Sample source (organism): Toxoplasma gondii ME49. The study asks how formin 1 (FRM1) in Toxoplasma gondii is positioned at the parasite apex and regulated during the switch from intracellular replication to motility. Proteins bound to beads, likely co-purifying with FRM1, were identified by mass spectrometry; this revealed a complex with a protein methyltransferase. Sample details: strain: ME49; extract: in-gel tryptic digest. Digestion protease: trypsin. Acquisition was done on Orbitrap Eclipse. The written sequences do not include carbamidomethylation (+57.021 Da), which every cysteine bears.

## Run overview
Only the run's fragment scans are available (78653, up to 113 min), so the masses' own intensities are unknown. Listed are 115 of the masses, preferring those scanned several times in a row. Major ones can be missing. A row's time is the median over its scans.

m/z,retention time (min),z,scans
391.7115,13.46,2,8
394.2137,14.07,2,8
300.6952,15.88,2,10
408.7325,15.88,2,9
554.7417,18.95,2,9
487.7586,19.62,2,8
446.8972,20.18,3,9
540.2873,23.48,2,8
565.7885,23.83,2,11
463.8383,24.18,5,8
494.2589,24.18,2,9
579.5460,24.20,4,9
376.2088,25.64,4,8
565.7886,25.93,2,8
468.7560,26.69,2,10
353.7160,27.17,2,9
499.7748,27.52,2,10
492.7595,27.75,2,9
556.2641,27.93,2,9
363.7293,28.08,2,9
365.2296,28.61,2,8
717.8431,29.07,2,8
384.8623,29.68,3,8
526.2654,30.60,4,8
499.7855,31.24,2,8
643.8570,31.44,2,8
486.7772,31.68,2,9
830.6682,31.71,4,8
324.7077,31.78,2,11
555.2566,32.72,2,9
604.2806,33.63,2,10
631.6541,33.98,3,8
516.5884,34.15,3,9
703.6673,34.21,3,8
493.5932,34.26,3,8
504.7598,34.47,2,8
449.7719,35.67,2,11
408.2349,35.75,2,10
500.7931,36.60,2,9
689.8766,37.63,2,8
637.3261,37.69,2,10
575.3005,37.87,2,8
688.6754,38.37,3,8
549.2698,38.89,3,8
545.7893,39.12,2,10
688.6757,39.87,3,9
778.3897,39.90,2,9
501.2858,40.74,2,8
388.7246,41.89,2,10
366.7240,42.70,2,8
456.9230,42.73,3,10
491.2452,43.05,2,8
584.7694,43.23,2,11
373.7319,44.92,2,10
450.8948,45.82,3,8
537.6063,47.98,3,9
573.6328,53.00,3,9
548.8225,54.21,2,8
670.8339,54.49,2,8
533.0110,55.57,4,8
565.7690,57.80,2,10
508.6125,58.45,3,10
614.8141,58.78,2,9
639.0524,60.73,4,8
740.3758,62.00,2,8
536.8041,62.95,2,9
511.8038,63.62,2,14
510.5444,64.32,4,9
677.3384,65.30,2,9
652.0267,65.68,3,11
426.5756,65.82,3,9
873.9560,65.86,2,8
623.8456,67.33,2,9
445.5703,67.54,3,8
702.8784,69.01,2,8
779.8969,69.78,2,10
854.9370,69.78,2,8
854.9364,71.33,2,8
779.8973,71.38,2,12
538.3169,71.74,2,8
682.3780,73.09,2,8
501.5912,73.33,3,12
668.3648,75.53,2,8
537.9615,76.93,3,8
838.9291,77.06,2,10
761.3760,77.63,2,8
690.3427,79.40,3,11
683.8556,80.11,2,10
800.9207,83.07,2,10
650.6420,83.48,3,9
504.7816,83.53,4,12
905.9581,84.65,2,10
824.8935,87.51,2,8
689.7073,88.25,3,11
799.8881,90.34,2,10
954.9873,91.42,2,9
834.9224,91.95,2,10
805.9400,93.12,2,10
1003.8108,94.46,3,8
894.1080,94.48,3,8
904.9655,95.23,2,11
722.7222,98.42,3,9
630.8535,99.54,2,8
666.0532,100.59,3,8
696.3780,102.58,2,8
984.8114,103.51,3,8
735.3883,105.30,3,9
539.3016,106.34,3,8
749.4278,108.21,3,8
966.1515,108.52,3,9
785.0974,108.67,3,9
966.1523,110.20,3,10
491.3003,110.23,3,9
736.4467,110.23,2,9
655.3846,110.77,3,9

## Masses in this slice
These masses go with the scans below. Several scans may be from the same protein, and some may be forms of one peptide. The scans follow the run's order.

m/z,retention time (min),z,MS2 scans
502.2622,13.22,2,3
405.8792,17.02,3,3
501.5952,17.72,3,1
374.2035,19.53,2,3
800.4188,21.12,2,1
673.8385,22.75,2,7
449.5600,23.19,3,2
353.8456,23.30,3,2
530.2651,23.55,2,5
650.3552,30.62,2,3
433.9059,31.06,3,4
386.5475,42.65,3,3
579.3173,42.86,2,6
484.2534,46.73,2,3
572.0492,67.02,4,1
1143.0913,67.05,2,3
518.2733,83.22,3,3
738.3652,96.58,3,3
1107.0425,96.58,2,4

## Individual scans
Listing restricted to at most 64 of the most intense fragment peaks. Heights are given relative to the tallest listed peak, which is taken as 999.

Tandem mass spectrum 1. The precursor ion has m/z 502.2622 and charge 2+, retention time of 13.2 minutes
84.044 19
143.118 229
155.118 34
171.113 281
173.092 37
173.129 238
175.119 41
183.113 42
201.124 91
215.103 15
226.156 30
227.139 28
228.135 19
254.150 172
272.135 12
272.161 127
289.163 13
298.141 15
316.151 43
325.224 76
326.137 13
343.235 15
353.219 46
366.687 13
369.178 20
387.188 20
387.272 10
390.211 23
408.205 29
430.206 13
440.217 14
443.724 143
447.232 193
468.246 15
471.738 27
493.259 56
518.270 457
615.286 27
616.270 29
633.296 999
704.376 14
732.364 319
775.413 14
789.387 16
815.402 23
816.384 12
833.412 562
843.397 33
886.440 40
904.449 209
Matched peaks:
175.119  y1
289.163  y2
390.211  y3
447.232  y4
518.270  y5
633.296  y6
732.364  y7
366.687  y7^2
833.412  y8
904.449  y9
171.113  b2
272.161  b3
272.135  y2-17
430.206  y4-17
615.286  y6-18
616.270  y6-17
815.402  y8-18
816.384  y8-17
408.205  y8-18^2
886.440  y9-18
443.724  y9-18^2
254.150  b3-18
353.219  b4-18
468.246  b5-18
143.118  a2
493.259  p-18^2
173.092  internal AT
173.129  internal TV-28
183.113  internal TV-18
201.124  internal TV
215.103  internal VD
298.141  internal TVD-18
316.151  internal TVD
387.188  internal ATVD
Potential peptides:
1) VATVDAGTNR (0.99)

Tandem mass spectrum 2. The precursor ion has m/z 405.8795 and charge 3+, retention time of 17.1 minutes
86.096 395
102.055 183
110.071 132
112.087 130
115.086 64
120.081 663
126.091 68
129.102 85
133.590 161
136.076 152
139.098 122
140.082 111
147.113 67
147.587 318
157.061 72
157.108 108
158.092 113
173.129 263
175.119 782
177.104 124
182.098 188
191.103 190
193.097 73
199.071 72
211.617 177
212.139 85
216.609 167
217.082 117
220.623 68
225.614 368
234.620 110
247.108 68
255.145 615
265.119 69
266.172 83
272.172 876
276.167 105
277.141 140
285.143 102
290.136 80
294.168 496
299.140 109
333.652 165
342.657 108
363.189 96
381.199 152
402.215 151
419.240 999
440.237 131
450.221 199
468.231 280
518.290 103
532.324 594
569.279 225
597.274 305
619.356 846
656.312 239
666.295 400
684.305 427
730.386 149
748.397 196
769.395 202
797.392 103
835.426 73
Matched peaks:
175.119  y1
272.172  y2
419.240  y3
532.324  y4
619.356  y5
748.397  y6
835.426  y7
294.168  b2
147.587  b2^2
381.199  b3
191.103  b3^2
468.231  b4
234.620  b4^2
597.274  b5
299.140  b5^2
684.305  b6
342.657  b6^2
797.392  b7
157.108  y1-18
158.092  y1-17
255.145  y2-17
402.215  y3-17
730.386  y6-18
277.141  b2-17
363.189  b3-18
182.098  b3-18^2
450.221  b4-18
225.614  b4-18^2
290.136  b5-18^2
666.295  b6-18
333.652  b6-18^2
266.172  a2
440.237  a4
569.279  a5
656.312  a6
769.395  a7
199.071  internal SE-18
217.082  internal SE
86.096  imm L/I
102.055  imm E
110.071  imm H
112.087  imm R-17
120.081  imm F
Potential peptides:
1) RHSSESLFPR (0.99)

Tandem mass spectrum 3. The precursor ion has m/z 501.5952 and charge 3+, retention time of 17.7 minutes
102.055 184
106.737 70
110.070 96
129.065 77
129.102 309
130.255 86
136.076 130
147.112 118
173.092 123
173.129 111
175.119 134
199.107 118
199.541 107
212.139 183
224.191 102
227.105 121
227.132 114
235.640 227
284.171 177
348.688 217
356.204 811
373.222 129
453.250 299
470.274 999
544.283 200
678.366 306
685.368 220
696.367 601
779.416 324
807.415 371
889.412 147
Matched peaks:
175.119  y1
373.222  y3
470.274  y4
235.640  y4^2
696.367  y6
348.688  y6^2
356.204  b3
227.132  b4^2
678.366  b6
807.415  b7
779.416  a7
199.107  internal PT
227.105  internal EP
102.055  imm E
Potential peptides:
1) RAQPPQEPEPPTR (0.99)

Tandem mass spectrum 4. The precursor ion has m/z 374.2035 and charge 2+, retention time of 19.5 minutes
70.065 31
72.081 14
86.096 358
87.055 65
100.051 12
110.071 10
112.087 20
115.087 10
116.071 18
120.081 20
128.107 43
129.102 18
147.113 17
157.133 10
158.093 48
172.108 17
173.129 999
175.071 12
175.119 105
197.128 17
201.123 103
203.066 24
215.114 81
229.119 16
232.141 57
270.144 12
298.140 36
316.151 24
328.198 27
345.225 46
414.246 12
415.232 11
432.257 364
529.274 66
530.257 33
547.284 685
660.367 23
Matched peaks:
175.119  y1
232.141  y2
345.225  y3
432.257  y4
547.284  y5
660.367  y6
201.123  b2
316.151  b3
158.093  y1-17
215.114  y2-17
328.198  y3-17
414.246  y4-18
415.232  y4-17
529.274  y5-18
530.257  y5-17
298.140  b3-18
173.129  a2
175.071  internal DS-28
203.066  internal DS
229.119  internal LD
86.096  imm L/I
112.087  imm R-17
Potential peptides:
1) SLDSIGR (0.99)

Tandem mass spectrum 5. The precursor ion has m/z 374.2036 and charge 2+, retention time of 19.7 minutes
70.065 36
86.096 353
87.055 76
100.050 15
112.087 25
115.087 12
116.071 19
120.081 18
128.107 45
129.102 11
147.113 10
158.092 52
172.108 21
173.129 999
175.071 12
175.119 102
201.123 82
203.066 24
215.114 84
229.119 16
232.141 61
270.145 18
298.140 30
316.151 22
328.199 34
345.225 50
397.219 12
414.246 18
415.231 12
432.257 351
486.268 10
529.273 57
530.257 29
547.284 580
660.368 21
The same precursor as scan 4 and at about the same time. Shared peaks include scan 4's b2, b3, y1, y2, y3, y4, y5 and y6.
Matched peaks:
175.119  y1
232.141  y2
345.225  y3
432.257  y4
547.284  y5
660.368  y6
201.123  b2
316.151  b3
158.092  y1-17
215.114  y2-17
328.199  y3-17
414.246  y4-18
415.231  y4-17
529.273  y5-18
530.257  y5-17
298.140  b3-18
173.129  a2
175.071  internal DS-28
203.066  internal DS
229.119  internal LD
86.096  imm L/I
112.087  imm R-17
Potential peptides:
1) SLDSIGR (0.99)

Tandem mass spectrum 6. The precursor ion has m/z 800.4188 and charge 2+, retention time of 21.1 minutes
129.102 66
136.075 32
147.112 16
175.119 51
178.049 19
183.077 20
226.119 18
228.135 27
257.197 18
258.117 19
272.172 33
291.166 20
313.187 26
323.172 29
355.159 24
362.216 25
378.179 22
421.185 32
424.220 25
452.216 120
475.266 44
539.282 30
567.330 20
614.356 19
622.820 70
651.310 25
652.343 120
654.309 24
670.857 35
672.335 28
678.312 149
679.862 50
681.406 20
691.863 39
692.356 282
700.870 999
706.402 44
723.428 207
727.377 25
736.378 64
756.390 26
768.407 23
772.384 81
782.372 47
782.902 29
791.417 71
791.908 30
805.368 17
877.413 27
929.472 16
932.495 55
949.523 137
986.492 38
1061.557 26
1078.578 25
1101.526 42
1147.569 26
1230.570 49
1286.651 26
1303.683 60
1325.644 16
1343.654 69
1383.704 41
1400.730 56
Matched peaks:
175.119  y1
272.172  y2
723.428  y6
949.523  y8
475.266  y8^2
1303.683  y11
652.343  y11^2
1400.730  y12
700.870  y12^2
651.310  b6
877.413  b8
706.402  y6-17
932.495  y8-17
1286.651  y11-17
1383.704  y12-17
691.863  y12-18^2
692.356  y12-17^2
756.390  y13-17^2
183.077  b2-17
791.417  p-18^2
791.908  p-17^2
226.119  internal QP
323.172  internal QPP
355.159  internal PQE
452.216  internal PPQE
678.312  internal PPQEPE
Potential peptides:
1) AQPPQEPEPPTRPR (0.99)

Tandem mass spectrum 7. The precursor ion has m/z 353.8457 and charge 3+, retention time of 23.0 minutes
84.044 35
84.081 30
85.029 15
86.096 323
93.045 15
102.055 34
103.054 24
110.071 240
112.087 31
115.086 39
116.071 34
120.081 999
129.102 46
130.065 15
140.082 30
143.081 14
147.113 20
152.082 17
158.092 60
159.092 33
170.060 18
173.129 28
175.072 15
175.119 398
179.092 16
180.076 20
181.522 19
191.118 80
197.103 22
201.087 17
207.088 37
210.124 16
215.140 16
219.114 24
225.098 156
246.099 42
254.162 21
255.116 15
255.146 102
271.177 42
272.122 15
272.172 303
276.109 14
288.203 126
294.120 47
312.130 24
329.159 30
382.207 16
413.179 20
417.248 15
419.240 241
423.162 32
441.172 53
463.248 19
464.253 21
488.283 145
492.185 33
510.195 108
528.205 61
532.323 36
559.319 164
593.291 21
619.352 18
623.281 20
Against scan 2, this peptide measures about 156.10 Da lighter. Recurring here: that scan's y1, y2, y3, y4 and y5. Shifted by that mass: that scan's b3 to 225.098 (b2 here), b4 to 312.130 (b3 here), b5 to 441.172 (b4 here), b6 to 528.205 (b5 here).
Matched peaks:
175.119  y1
272.172  y2
419.240  y3
210.124  y3^2
532.323  y4
619.352  y5
225.098  b2
312.130  b3
441.172  b4
528.205  b5
158.092  y1-17
254.162  y2-18
255.146  y2-17
207.088  b2-18
294.120  b3-18
423.162  b4-18
510.195  b5-18
623.281  b6-18
197.103  a2
413.179  a4
175.072  internal SS
84.044  imm E-18
86.096  imm L/I
102.055  imm E
110.071  imm H
112.087  imm R-17
120.081  imm F
Potential peptides:
1) HSSESLFPR (0.99)

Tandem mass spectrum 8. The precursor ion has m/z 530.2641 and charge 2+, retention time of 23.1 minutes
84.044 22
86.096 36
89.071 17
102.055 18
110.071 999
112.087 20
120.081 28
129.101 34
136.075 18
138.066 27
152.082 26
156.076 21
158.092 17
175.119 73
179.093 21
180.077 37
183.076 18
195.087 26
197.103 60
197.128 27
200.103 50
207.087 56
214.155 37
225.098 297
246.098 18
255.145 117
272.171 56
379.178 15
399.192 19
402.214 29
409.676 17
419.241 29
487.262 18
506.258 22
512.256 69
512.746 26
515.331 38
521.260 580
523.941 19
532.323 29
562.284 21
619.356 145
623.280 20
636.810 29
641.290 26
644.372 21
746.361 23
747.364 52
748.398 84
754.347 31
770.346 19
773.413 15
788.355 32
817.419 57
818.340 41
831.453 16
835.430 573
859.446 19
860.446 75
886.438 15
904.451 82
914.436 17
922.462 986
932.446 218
The same neutral mass as scan 7, in a different charge state and at about the same time. Shared peaks include that scan's b2, y1, y2, y3, y4 and y5.
Matched peaks:
175.119  y1
272.171  y2
419.241  y3
532.323  y4
619.356  y5
748.398  y6
835.430  y7
922.462  y8
225.098  b2
641.290  b6
788.355  b7
158.092  y1-17
255.145  y2-17
402.214  y3-17
817.419  y7-18
904.451  y8-18
207.087  b2-18
623.280  b6-18
770.346  b7-18
197.103  a2
521.260  p-18^2
84.044  imm E-18
86.096  imm L/I
102.055  imm E
110.071  imm H
112.087  imm R-17
120.081  imm F
Potential peptides:
1) HSSESLFPR (0.99)

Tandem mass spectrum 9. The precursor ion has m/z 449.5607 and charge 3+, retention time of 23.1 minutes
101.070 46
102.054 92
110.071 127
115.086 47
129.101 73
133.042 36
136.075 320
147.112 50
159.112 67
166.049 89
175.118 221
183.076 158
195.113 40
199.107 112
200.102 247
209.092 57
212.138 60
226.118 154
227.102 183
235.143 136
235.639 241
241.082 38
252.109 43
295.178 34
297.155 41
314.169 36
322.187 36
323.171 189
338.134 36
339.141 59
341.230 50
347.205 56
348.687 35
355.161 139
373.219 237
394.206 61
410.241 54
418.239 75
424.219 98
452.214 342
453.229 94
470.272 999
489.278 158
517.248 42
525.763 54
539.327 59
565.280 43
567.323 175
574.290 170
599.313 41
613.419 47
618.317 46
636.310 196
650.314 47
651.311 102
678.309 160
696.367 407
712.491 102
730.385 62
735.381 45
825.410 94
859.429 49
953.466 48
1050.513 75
Against scan 3, the neutral mass is about 156.10 Da lighter. The peaks in common include scan 3's y1, y3, y4, y4^2, y6 and y6^2. Moved by the same mass: scan 3's b3 to 200.102 (b2 here), b7 to 651.311 (b6 here).
Matched peaks:
175.118  y1
373.219  y3
470.272  y4
235.639  y4^2
599.313  y5
696.367  y6
348.687  y6^2
825.410  y7
953.466  y8
1050.513  y9
525.763  y9^2
574.290  y10^2
200.102  b2
297.155  b3
394.206  b4
651.311  b6
517.248  y9-17^2
565.280  y10-18^2
183.076  b2-17
195.113  internal PP
199.107  internal PT
209.092  internal EP-18
226.118  internal QP
227.102  internal EP
323.171  internal QPP
355.161  internal PQE
452.214  internal PPQE
678.309  internal PPQEPE
101.070  imm Q
102.054  imm E
Potential peptides:
1) AQPPQEPEPPTR (0.99)

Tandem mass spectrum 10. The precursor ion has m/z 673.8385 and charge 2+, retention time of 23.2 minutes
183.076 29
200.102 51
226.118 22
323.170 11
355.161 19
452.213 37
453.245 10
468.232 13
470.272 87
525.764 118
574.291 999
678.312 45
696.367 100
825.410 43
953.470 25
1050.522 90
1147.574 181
Same neutral mass as scan 9, in a different charge state and at about the same time. Recurring here: scan 9's b2, y4, y6, y7, y8, y9, y9^2 and y10^2.
Matched peaks:
470.272  y4
696.367  y6
825.410  y7
953.470  y8
1050.522  y9
525.764  y9^2
1147.574  y10
574.291  y10^2
200.102  b2
453.245  y4-17
468.232  y8-18^2
183.076  b2-17
226.118  internal QP
323.170  internal QPP
355.161  internal PQE
452.213  internal PPQE
678.312  internal PPQEPE
Potential peptides:
1) AQPPQEPEPPTR (0.99)

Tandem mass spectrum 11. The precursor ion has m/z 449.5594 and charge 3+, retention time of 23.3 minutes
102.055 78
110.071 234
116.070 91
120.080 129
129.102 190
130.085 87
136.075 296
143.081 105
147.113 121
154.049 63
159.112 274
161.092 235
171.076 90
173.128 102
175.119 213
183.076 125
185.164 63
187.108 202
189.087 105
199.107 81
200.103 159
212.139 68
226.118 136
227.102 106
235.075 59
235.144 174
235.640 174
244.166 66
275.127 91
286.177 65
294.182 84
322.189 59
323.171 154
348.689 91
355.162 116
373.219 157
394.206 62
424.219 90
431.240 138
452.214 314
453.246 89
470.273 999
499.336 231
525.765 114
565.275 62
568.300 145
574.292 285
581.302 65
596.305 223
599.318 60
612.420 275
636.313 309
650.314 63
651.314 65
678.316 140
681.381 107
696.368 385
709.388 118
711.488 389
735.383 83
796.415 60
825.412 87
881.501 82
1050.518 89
Same precursor as scan 9 and at about the same time. Shared peaks include scan 9's y4^2, y5, y6, y6^2, y7, y9, y9^2 and y10^2.
Matched peaks:
175.119  y1
373.219  y3
470.273  y4
235.640  y4^2
599.318  y5
696.368  y6
348.689  y6^2
825.412  y7
1050.518  y9
525.765  y9^2
574.292  y10^2
200.103  b2
394.206  b4
651.314  b6
453.246  y4-17
581.302  y5-18
183.076  b2-17
323.171  internal QPP
355.162  internal PQE
452.214  internal PPQE
102.055  imm E
Potential peptides:
1) AQPPQEPEPPTR (0.90)

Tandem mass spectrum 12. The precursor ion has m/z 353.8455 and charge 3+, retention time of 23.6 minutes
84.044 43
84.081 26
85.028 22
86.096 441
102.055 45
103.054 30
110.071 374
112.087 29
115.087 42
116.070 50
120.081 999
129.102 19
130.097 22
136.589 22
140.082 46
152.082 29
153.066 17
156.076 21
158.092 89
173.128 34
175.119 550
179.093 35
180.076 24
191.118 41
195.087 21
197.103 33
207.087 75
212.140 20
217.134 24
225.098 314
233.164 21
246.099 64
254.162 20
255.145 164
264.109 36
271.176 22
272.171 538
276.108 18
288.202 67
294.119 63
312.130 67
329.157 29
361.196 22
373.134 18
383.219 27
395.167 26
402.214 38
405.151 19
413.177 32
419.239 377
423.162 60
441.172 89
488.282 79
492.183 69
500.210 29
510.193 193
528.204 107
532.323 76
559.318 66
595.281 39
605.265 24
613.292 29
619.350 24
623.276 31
Same precursor as scan 7. Recurring here: that scan's b3, b4, b5, y1, y2, y3, y4 and y5.
Matched peaks:
175.119  y1
272.171  y2
136.589  y2^2
419.239  y3
532.323  y4
619.350  y5
225.098  b2
312.130  b3
441.172  b4
528.204  b5
158.092  y1-17
254.162  y2-18
255.145  y2-17
402.214  y3-17
207.087  b2-18
294.119  b3-18
423.162  b4-18
510.193  b5-18
623.276  b6-18
197.103  a2
413.177  a4
500.210  a5
84.044  imm E-18
86.096  imm L/I
102.055  imm E
110.071  imm H
112.087  imm R-17
120.081  imm F
Potential peptides:
1) HSSESLFPR (0.99)

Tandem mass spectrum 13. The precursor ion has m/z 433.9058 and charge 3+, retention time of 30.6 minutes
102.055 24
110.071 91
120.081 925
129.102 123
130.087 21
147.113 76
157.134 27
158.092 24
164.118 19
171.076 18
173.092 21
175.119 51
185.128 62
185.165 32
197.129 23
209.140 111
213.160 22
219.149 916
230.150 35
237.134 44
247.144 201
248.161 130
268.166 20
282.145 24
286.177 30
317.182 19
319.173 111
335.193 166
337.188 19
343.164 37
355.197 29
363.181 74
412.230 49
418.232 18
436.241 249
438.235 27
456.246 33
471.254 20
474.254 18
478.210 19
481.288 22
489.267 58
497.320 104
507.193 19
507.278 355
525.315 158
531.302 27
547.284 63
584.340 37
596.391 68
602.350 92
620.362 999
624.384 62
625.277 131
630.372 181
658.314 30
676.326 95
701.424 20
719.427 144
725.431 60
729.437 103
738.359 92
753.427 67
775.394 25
Matched peaks:
175.119  y1
319.173  y3
547.284  y5
676.326  y6
775.394  y7
412.230  b4
525.315  b5
624.384  b6
753.427  b7
158.092  y1-17
658.314  y6-18
237.134  b2-17
497.320  a5
596.391  a6
725.431  a7
102.055  imm E
Potential peptides:
1) RPGTLVEIDSGR (0.90)

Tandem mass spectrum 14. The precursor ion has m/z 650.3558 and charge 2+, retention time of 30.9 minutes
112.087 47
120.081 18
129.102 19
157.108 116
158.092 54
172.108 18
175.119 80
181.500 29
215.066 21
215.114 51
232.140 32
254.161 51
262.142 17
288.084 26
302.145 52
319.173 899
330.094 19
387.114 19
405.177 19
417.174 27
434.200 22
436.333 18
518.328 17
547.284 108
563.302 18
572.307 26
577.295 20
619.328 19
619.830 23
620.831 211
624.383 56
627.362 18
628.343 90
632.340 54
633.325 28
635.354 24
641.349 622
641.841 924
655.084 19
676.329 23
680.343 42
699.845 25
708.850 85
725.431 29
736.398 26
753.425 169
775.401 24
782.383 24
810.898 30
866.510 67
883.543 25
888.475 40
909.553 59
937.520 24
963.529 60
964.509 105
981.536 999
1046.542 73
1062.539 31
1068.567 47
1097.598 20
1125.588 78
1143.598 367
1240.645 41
The same neutral mass as scan 13, at another charge and at about the same time. The peaks in common include that scan's b6, b7, y1, y3, y5, y6 and y7.
Matched peaks:
175.119  y1
232.140  y2
319.173  y3
434.200  y4
547.284  y5
676.329  y6
775.401  y7
888.475  y8
1046.542  y10
1143.598  y11
572.307  y11^2
254.161  b2
624.383  b6
753.425  b7
866.510  b8
981.536  b9
1068.567  b10
1125.588  b11
563.302  b11^2
157.108  y1-18
158.092  y1-17
215.114  y2-17
302.145  y3-17
417.174  y4-17
736.398  b7-17
963.529  b9-18
964.509  b9-17
725.431  a7
1097.598  a11
641.349  p-18^2
641.841  p-17^2
112.087  imm R-17
Potential peptides:
1) RPGTLVEIDSGR (0.99)

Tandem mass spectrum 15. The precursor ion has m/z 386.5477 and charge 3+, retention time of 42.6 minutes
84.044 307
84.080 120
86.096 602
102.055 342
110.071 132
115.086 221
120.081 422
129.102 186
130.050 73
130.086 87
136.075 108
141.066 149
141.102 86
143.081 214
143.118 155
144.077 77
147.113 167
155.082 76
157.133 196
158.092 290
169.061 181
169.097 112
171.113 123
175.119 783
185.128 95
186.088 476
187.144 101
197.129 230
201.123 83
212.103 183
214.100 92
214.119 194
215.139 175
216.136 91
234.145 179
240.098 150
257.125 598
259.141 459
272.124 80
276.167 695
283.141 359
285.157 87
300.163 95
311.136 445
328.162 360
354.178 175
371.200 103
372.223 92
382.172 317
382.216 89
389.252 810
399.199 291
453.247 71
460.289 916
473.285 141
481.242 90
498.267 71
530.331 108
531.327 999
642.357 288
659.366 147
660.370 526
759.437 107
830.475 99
Matched peaks:
175.119  y1
276.167  y2
389.252  y3
460.289  y4
531.327  y5
660.370  y6
759.437  y7
830.475  y8
186.088  b2
257.125  b3
328.162  b4
399.199  b5
498.267  b6
259.141  y2-17
372.223  y3-17
642.357  y6-18
169.061  b2-17
240.098  b3-17
311.136  b4-17
382.172  b5-17
481.242  b6-17
158.092  a2
115.086  internal AA-28
143.081  internal AA
143.118  internal AV-28
157.133  internal AI-28
171.113  internal AV
185.128  internal AI
187.144  internal IT-28
197.129  internal IT-18
214.119  internal AAA
215.139  internal IT
272.124  internal EAA
84.044  imm E-18
86.096  imm L/I
102.055  imm E
Potential peptides:
1) ANAAAVEAAITR (0.99)

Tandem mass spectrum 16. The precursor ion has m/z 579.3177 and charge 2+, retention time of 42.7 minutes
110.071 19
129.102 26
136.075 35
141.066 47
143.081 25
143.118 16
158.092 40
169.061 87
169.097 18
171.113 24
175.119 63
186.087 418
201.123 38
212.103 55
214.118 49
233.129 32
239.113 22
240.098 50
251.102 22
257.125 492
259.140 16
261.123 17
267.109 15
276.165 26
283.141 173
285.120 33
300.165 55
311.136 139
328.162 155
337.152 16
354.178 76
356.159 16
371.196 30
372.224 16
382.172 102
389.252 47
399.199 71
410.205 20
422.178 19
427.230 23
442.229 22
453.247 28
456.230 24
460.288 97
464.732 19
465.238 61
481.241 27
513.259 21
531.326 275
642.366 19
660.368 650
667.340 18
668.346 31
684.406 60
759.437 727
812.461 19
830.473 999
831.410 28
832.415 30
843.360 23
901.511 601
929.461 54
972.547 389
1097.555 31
The same neutral mass as scan 15, at another charge and at about the same time. Shared peaks include that scan's y1, y2, y3, y4, y5, y6, y7 and y8.
Matched peaks:
175.119  y1
276.165  y2
389.252  y3
460.288  y4
531.326  y5
660.368  y6
759.437  y7
830.473  y8
901.511  y9
972.547  y10
186.087  b2
257.125  b3
328.162  b4
399.199  b5
259.140  y2-17
372.224  y3-17
812.461  y8-18
169.061  b2-17
239.113  b3-18
240.098  b3-17
311.136  b4-17
382.172  b5-17
481.241  b6-17
158.092  a2
300.165  a4
143.081  internal AA
143.118  internal AV-28
171.113  internal AV
214.118  internal AAA
Potential peptides:
1) ANAAAVEAAITR (0.98)

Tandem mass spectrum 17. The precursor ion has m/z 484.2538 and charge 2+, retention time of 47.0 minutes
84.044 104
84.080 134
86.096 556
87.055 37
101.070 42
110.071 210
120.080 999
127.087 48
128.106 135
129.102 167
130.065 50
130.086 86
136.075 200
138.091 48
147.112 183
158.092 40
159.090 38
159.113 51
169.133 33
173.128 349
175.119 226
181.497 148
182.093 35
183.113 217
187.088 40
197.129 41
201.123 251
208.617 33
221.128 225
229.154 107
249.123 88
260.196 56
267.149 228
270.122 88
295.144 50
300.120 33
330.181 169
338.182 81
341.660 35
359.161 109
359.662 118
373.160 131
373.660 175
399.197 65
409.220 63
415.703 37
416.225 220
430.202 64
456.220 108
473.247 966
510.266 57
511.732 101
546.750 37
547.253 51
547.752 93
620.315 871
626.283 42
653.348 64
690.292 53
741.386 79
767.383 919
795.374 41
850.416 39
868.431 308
Matched peaks:
175.119  y1
416.225  y4
208.617  y4^2
473.247  y5
620.315  y6
767.383  y7
868.431  y8
201.123  b2
158.092  y1-17
399.197  y4-17
456.220  y5-17
850.416  y8-18
183.113  b2-18
330.181  b3-18
173.128  a2
221.128  internal TF-28
249.123  internal TF
267.149  internal FF-28
295.144  internal FF
120.080  imm F
Potential peptides:
1) VTFFGPSGR (0.99)

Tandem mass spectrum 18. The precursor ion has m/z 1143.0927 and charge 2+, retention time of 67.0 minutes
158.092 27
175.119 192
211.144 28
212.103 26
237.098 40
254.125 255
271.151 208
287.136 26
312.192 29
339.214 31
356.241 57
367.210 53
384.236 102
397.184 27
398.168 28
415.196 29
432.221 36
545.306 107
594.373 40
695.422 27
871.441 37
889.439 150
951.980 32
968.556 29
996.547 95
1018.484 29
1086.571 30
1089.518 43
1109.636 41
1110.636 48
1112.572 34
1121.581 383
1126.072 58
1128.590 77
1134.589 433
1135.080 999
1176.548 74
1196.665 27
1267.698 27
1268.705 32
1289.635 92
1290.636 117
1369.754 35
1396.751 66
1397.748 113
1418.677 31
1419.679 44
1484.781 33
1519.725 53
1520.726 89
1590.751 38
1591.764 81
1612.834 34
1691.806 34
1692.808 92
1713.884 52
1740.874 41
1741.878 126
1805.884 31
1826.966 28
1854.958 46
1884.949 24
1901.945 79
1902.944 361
Matched peaks:
175.119  y1
432.221  y3
545.306  y4
889.439  y7
1018.484  y8
1089.518  y9
1176.548  y10
1289.635  y11
1418.677  y12
1519.725  y13
1590.751  y14
1691.806  y15
1901.945  y17
271.151  b2
384.236  b3
594.373  b5
695.422  b6
996.547  b9
1109.636  b10
1196.665  b11
1267.698  b12
1396.751  b13
1740.874  b16
158.092  y1-17
287.136  y2-17
415.196  y3-17
254.125  b2-17
367.210  b3-17
356.241  a3
968.556  a9
1134.589  p-17^2
211.144  internal IP
312.192  internal PLT
1110.636  b10 isotope
1268.705  b12 isotope
1290.636  y11 isotope
1419.679  y12 isotope
1520.726  y13 isotope
Potential peptides:
1) NRIPLTATELSAESQEIQER (0.99)

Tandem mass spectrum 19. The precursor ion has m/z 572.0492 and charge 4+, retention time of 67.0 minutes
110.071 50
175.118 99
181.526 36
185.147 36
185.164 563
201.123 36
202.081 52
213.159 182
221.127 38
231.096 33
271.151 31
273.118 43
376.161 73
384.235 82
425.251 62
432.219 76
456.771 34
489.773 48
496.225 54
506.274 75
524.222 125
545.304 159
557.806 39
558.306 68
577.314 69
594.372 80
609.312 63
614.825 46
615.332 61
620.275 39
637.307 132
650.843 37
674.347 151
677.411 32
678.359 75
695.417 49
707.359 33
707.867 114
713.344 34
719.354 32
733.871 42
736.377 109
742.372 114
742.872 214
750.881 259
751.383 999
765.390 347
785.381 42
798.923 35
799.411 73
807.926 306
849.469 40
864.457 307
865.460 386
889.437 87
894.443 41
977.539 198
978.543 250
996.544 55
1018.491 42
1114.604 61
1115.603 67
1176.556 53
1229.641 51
Same neutral mass as scan 18, at another charge and at about the same time. The peaks in common include scan 18's b5, b6, b9, y1, y3, y4, y7 and y10.
Matched peaks:
175.118  y1
432.219  y3
545.304  y4
674.347  y5
889.437  y7
1176.556  y10
271.151  b2
384.235  b3
594.372  b5
695.417  b6
996.544  b9
785.381  y6-17
894.443  y16-17^2
677.411  b6-18
425.251  b8-18^2
978.543  b9-18
489.773  b9-18^2
733.871  b14-17^2
Potential peptides:
1) NRIPLTATELSAESQEIQER (0.99)

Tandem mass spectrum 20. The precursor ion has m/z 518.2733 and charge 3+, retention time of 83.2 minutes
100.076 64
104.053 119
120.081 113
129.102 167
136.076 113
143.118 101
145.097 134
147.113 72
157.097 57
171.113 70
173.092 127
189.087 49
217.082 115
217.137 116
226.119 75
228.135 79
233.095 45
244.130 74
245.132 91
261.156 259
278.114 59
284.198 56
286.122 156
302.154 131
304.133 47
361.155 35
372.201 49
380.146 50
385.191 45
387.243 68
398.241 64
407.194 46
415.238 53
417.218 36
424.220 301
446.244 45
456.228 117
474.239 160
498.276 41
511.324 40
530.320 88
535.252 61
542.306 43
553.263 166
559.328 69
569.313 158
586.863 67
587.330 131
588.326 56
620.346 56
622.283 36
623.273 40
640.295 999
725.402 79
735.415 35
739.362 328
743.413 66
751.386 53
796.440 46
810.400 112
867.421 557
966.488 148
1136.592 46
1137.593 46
Matched peaks:
147.113  y1
261.156  y2
424.220  y3
553.263  y4
640.295  y5
739.362  y6
810.400  y7
867.421  y8
966.488  y9
1136.592  y11
173.092  b2
304.133  b3
417.218  b4
474.239  b5
743.413  b8
129.102  y1-18
244.130  y2-17
407.194  y3-17
535.252  y4-18
622.283  y5-18
623.273  y5-17
286.122  b3-18
456.228  b5-18
569.313  b6-18
725.402  b8-18
796.440  b9-18
145.097  a2
446.244  a5
143.118  internal LG-28
157.097  internal VG
171.113  internal LG
189.087  internal SE-28
217.082  internal SE
217.137  internal ML-28
228.135  internal VGA
233.095  internal TM
245.132  internal ML
278.114  internal YN
284.198  internal LGI
302.154  internal MLG
380.146  internal SEY
415.238  internal MLGI
104.053  imm M
136.076  imm Y
1137.593  y11 isotope
Potential peptides:
1) ATMLGIVGAVSEYNK (0.99)

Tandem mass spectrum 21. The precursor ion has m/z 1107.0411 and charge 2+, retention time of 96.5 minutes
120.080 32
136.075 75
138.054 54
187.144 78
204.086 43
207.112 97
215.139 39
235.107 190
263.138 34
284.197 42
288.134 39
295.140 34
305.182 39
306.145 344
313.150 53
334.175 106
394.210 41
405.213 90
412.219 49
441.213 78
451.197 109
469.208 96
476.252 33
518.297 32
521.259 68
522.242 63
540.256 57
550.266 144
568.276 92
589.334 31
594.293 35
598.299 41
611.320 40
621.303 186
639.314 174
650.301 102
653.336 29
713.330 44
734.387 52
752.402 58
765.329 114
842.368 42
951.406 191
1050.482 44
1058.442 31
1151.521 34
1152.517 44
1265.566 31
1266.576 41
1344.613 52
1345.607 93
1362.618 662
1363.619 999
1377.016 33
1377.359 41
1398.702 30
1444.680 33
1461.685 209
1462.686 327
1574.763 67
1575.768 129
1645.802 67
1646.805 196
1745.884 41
Matched peaks:
305.182  y3
521.259  y5
650.301  y6
765.329  y7
951.406  y8
1050.482  y9
1151.521  y10
1265.566  y11
1362.618  y12
1461.685  y13
1574.763  y14
1645.802  y15
235.107  b2
306.145  b3
469.208  b4
568.276  b5
639.314  b6
752.402  b7
1344.613  y12-18
288.134  b3-18
451.197  b4-18
550.266  b5-18
621.303  b6-18
734.387  b7-18
207.112  a2
441.213  a4
611.320  a6
263.138  internal YV
284.197  internal VAI
295.140  internal PNT-18
313.150  internal PNT
334.175  internal AYV
405.213  internal AYVA
412.219  internal VPNT
598.299  internal PNTVW
713.330  internal PNTVWD
120.080  imm F
136.075  imm Y
1152.517  y10 isotope
1266.576  y11 isotope
1363.619  y12 isotope
1462.686  y13 isotope
Potential peptides:
1) SFAYVAIVPNTVWDESETGK (0.99)

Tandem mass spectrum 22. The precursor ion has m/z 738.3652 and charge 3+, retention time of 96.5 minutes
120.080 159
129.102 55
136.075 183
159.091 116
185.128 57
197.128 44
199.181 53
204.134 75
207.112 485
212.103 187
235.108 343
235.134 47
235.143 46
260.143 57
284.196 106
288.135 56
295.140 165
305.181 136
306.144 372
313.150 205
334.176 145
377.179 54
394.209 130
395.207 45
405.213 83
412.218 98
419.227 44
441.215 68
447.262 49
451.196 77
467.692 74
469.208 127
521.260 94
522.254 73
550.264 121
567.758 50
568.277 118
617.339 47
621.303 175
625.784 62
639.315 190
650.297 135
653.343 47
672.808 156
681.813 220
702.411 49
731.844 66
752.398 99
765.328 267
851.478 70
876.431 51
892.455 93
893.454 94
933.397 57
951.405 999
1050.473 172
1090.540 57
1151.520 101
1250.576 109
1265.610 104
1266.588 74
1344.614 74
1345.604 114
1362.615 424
The same neutral mass as scan 21, in a different charge state and at about the same time. Shared peaks include scan 21's y3, y5, y6, y7, y8, y9, y10 and y12.
Matched peaks:
204.134  y2
305.181  y3
521.260  y5
650.297  y6
765.328  y7
951.405  y8
1050.473  y9
1151.520  y10
1362.615  y12
681.813  y12^2
235.108  b2
306.144  b3
469.208  b4
568.277  b5
639.315  b6
752.398  b7
129.102  y1-18
933.397  y8-18
467.692  y8-17^2
1344.614  y12-18
672.808  y12-18^2
288.135  b3-18
451.196  b4-18
550.264  b5-18
621.303  b6-18
207.112  a2
441.215  a4
185.128  internal AI
197.128  internal VP
212.103  internal PN
284.196  internal VAI
295.140  internal PNT-18
313.150  internal PNT
334.176  internal AYV
405.213  internal AYVA
412.218  internal VPNT
447.262  internal YVAI
120.080  imm F
136.075  imm Y
159.091  imm W
Potential peptides:
1) SFAYVAIVPNTVWDESETGK (0.99)

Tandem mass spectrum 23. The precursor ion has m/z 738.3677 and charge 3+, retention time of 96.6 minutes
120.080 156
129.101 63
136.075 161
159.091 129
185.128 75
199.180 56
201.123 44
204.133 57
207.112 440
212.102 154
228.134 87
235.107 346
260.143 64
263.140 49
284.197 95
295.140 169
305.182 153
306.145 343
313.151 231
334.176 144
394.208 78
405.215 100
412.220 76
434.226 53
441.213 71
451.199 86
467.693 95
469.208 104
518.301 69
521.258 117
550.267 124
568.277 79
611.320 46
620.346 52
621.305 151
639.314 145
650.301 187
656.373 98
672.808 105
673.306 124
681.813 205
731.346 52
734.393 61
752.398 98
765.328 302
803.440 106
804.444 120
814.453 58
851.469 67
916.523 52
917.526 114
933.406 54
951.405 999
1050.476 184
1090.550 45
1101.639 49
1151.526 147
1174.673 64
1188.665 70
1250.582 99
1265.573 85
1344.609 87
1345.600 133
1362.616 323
The same precursor as scan 22 and at about the same time. Shared peaks include scan 22's y5, y6, y7, y8, y9, y10, y12 and y12^2.
Matched peaks:
204.133  y2
305.182  y3
434.226  y4
521.258  y5
650.301  y6
765.328  y7
951.405  y8
1050.476  y9
1151.526  y10
1265.573  y11
1362.616  y12
681.813  y12^2
731.346  y13^2
235.107  b2
306.145  b3
469.208  b4
568.277  b5
639.314  b6
752.398  b7
851.469  b8
129.101  y1-18
467.693  y8-17^2
1344.609  y12-18
1345.600  y12-17
672.808  y12-18^2
673.306  y12-17^2
451.199  b4-18
550.267  b5-18
621.305  b6-18
734.393  b7-18
207.112  a2
441.213  a4
611.320  a6
185.128  internal AI
201.123  internal TV
212.102  internal PN
263.140  internal YV
284.197  internal VAI
295.140  internal PNT-18
313.151  internal PNT
334.176  internal AYV
405.215  internal AYVA
412.220  internal VPNT
120.080  imm F
136.075  imm Y
159.091  imm W
Potential peptides:
1) SFAYVAIVPNTVWDESETGK (0.99)

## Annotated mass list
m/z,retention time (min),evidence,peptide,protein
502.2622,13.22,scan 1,VATVDAGTNR,MAF1a1
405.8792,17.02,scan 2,RHSSESLFPR,MAF1a1 (or a close relative)
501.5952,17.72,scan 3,RAQPPQEPEPPTR,MAF1a1 (or a close relative)
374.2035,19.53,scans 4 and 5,SLDSIGR,a variant or close relative of MAF1a1
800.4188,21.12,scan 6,AQPPQEPEPPTRPR,a variant or close relative of MAF1a1
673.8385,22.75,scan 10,AQPPQEPEPPTR,MAF1a1 (or a close relative)
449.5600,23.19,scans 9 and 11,AQPPQEPEPPTR,MAF1a1 (or a close relative)
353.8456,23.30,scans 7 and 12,HSSESLFPR,MAF1a1 (or a close relative)
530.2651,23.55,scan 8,HSSESLFPR,MAF1a1 (or a close relative)
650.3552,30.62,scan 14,RPGTLVEIDSGR,MAF1a1
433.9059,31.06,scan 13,RPGTLVEIDSGR,MAF1a1
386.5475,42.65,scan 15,ANAAAVEAAITR,a variant or close relative of MAF1a1
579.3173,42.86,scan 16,ANAAAVEAAITR,a variant or close relative of MAF1a1
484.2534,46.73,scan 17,VTFFGPSGR,MAF1a1 (or a close relative)
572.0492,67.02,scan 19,NRIPLTATELSAESQEIQER,MAF1a1
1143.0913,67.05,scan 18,NRIPLTATELSAESQEIQER,MAF1a1
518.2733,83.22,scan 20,ATMLGIVGAVSEYNK,MAF1a1
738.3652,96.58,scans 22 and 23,SFAYVAIVPNTVWDESETGK,MAF1a1
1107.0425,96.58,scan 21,SFAYVAIVPNTVWDESETGK,MAF1a1

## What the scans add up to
- Scans 1, 2, 3, 4, 5, 6, 7, 8, 9, 10, 11, 12, 13, 14, 15, 16, 17, 18, 19, 20, 21, 22 and 23: 13 peptides of Mitochondrial association factor 1 form a1 (MAF1a1, S8GJB7) or of its close relatives.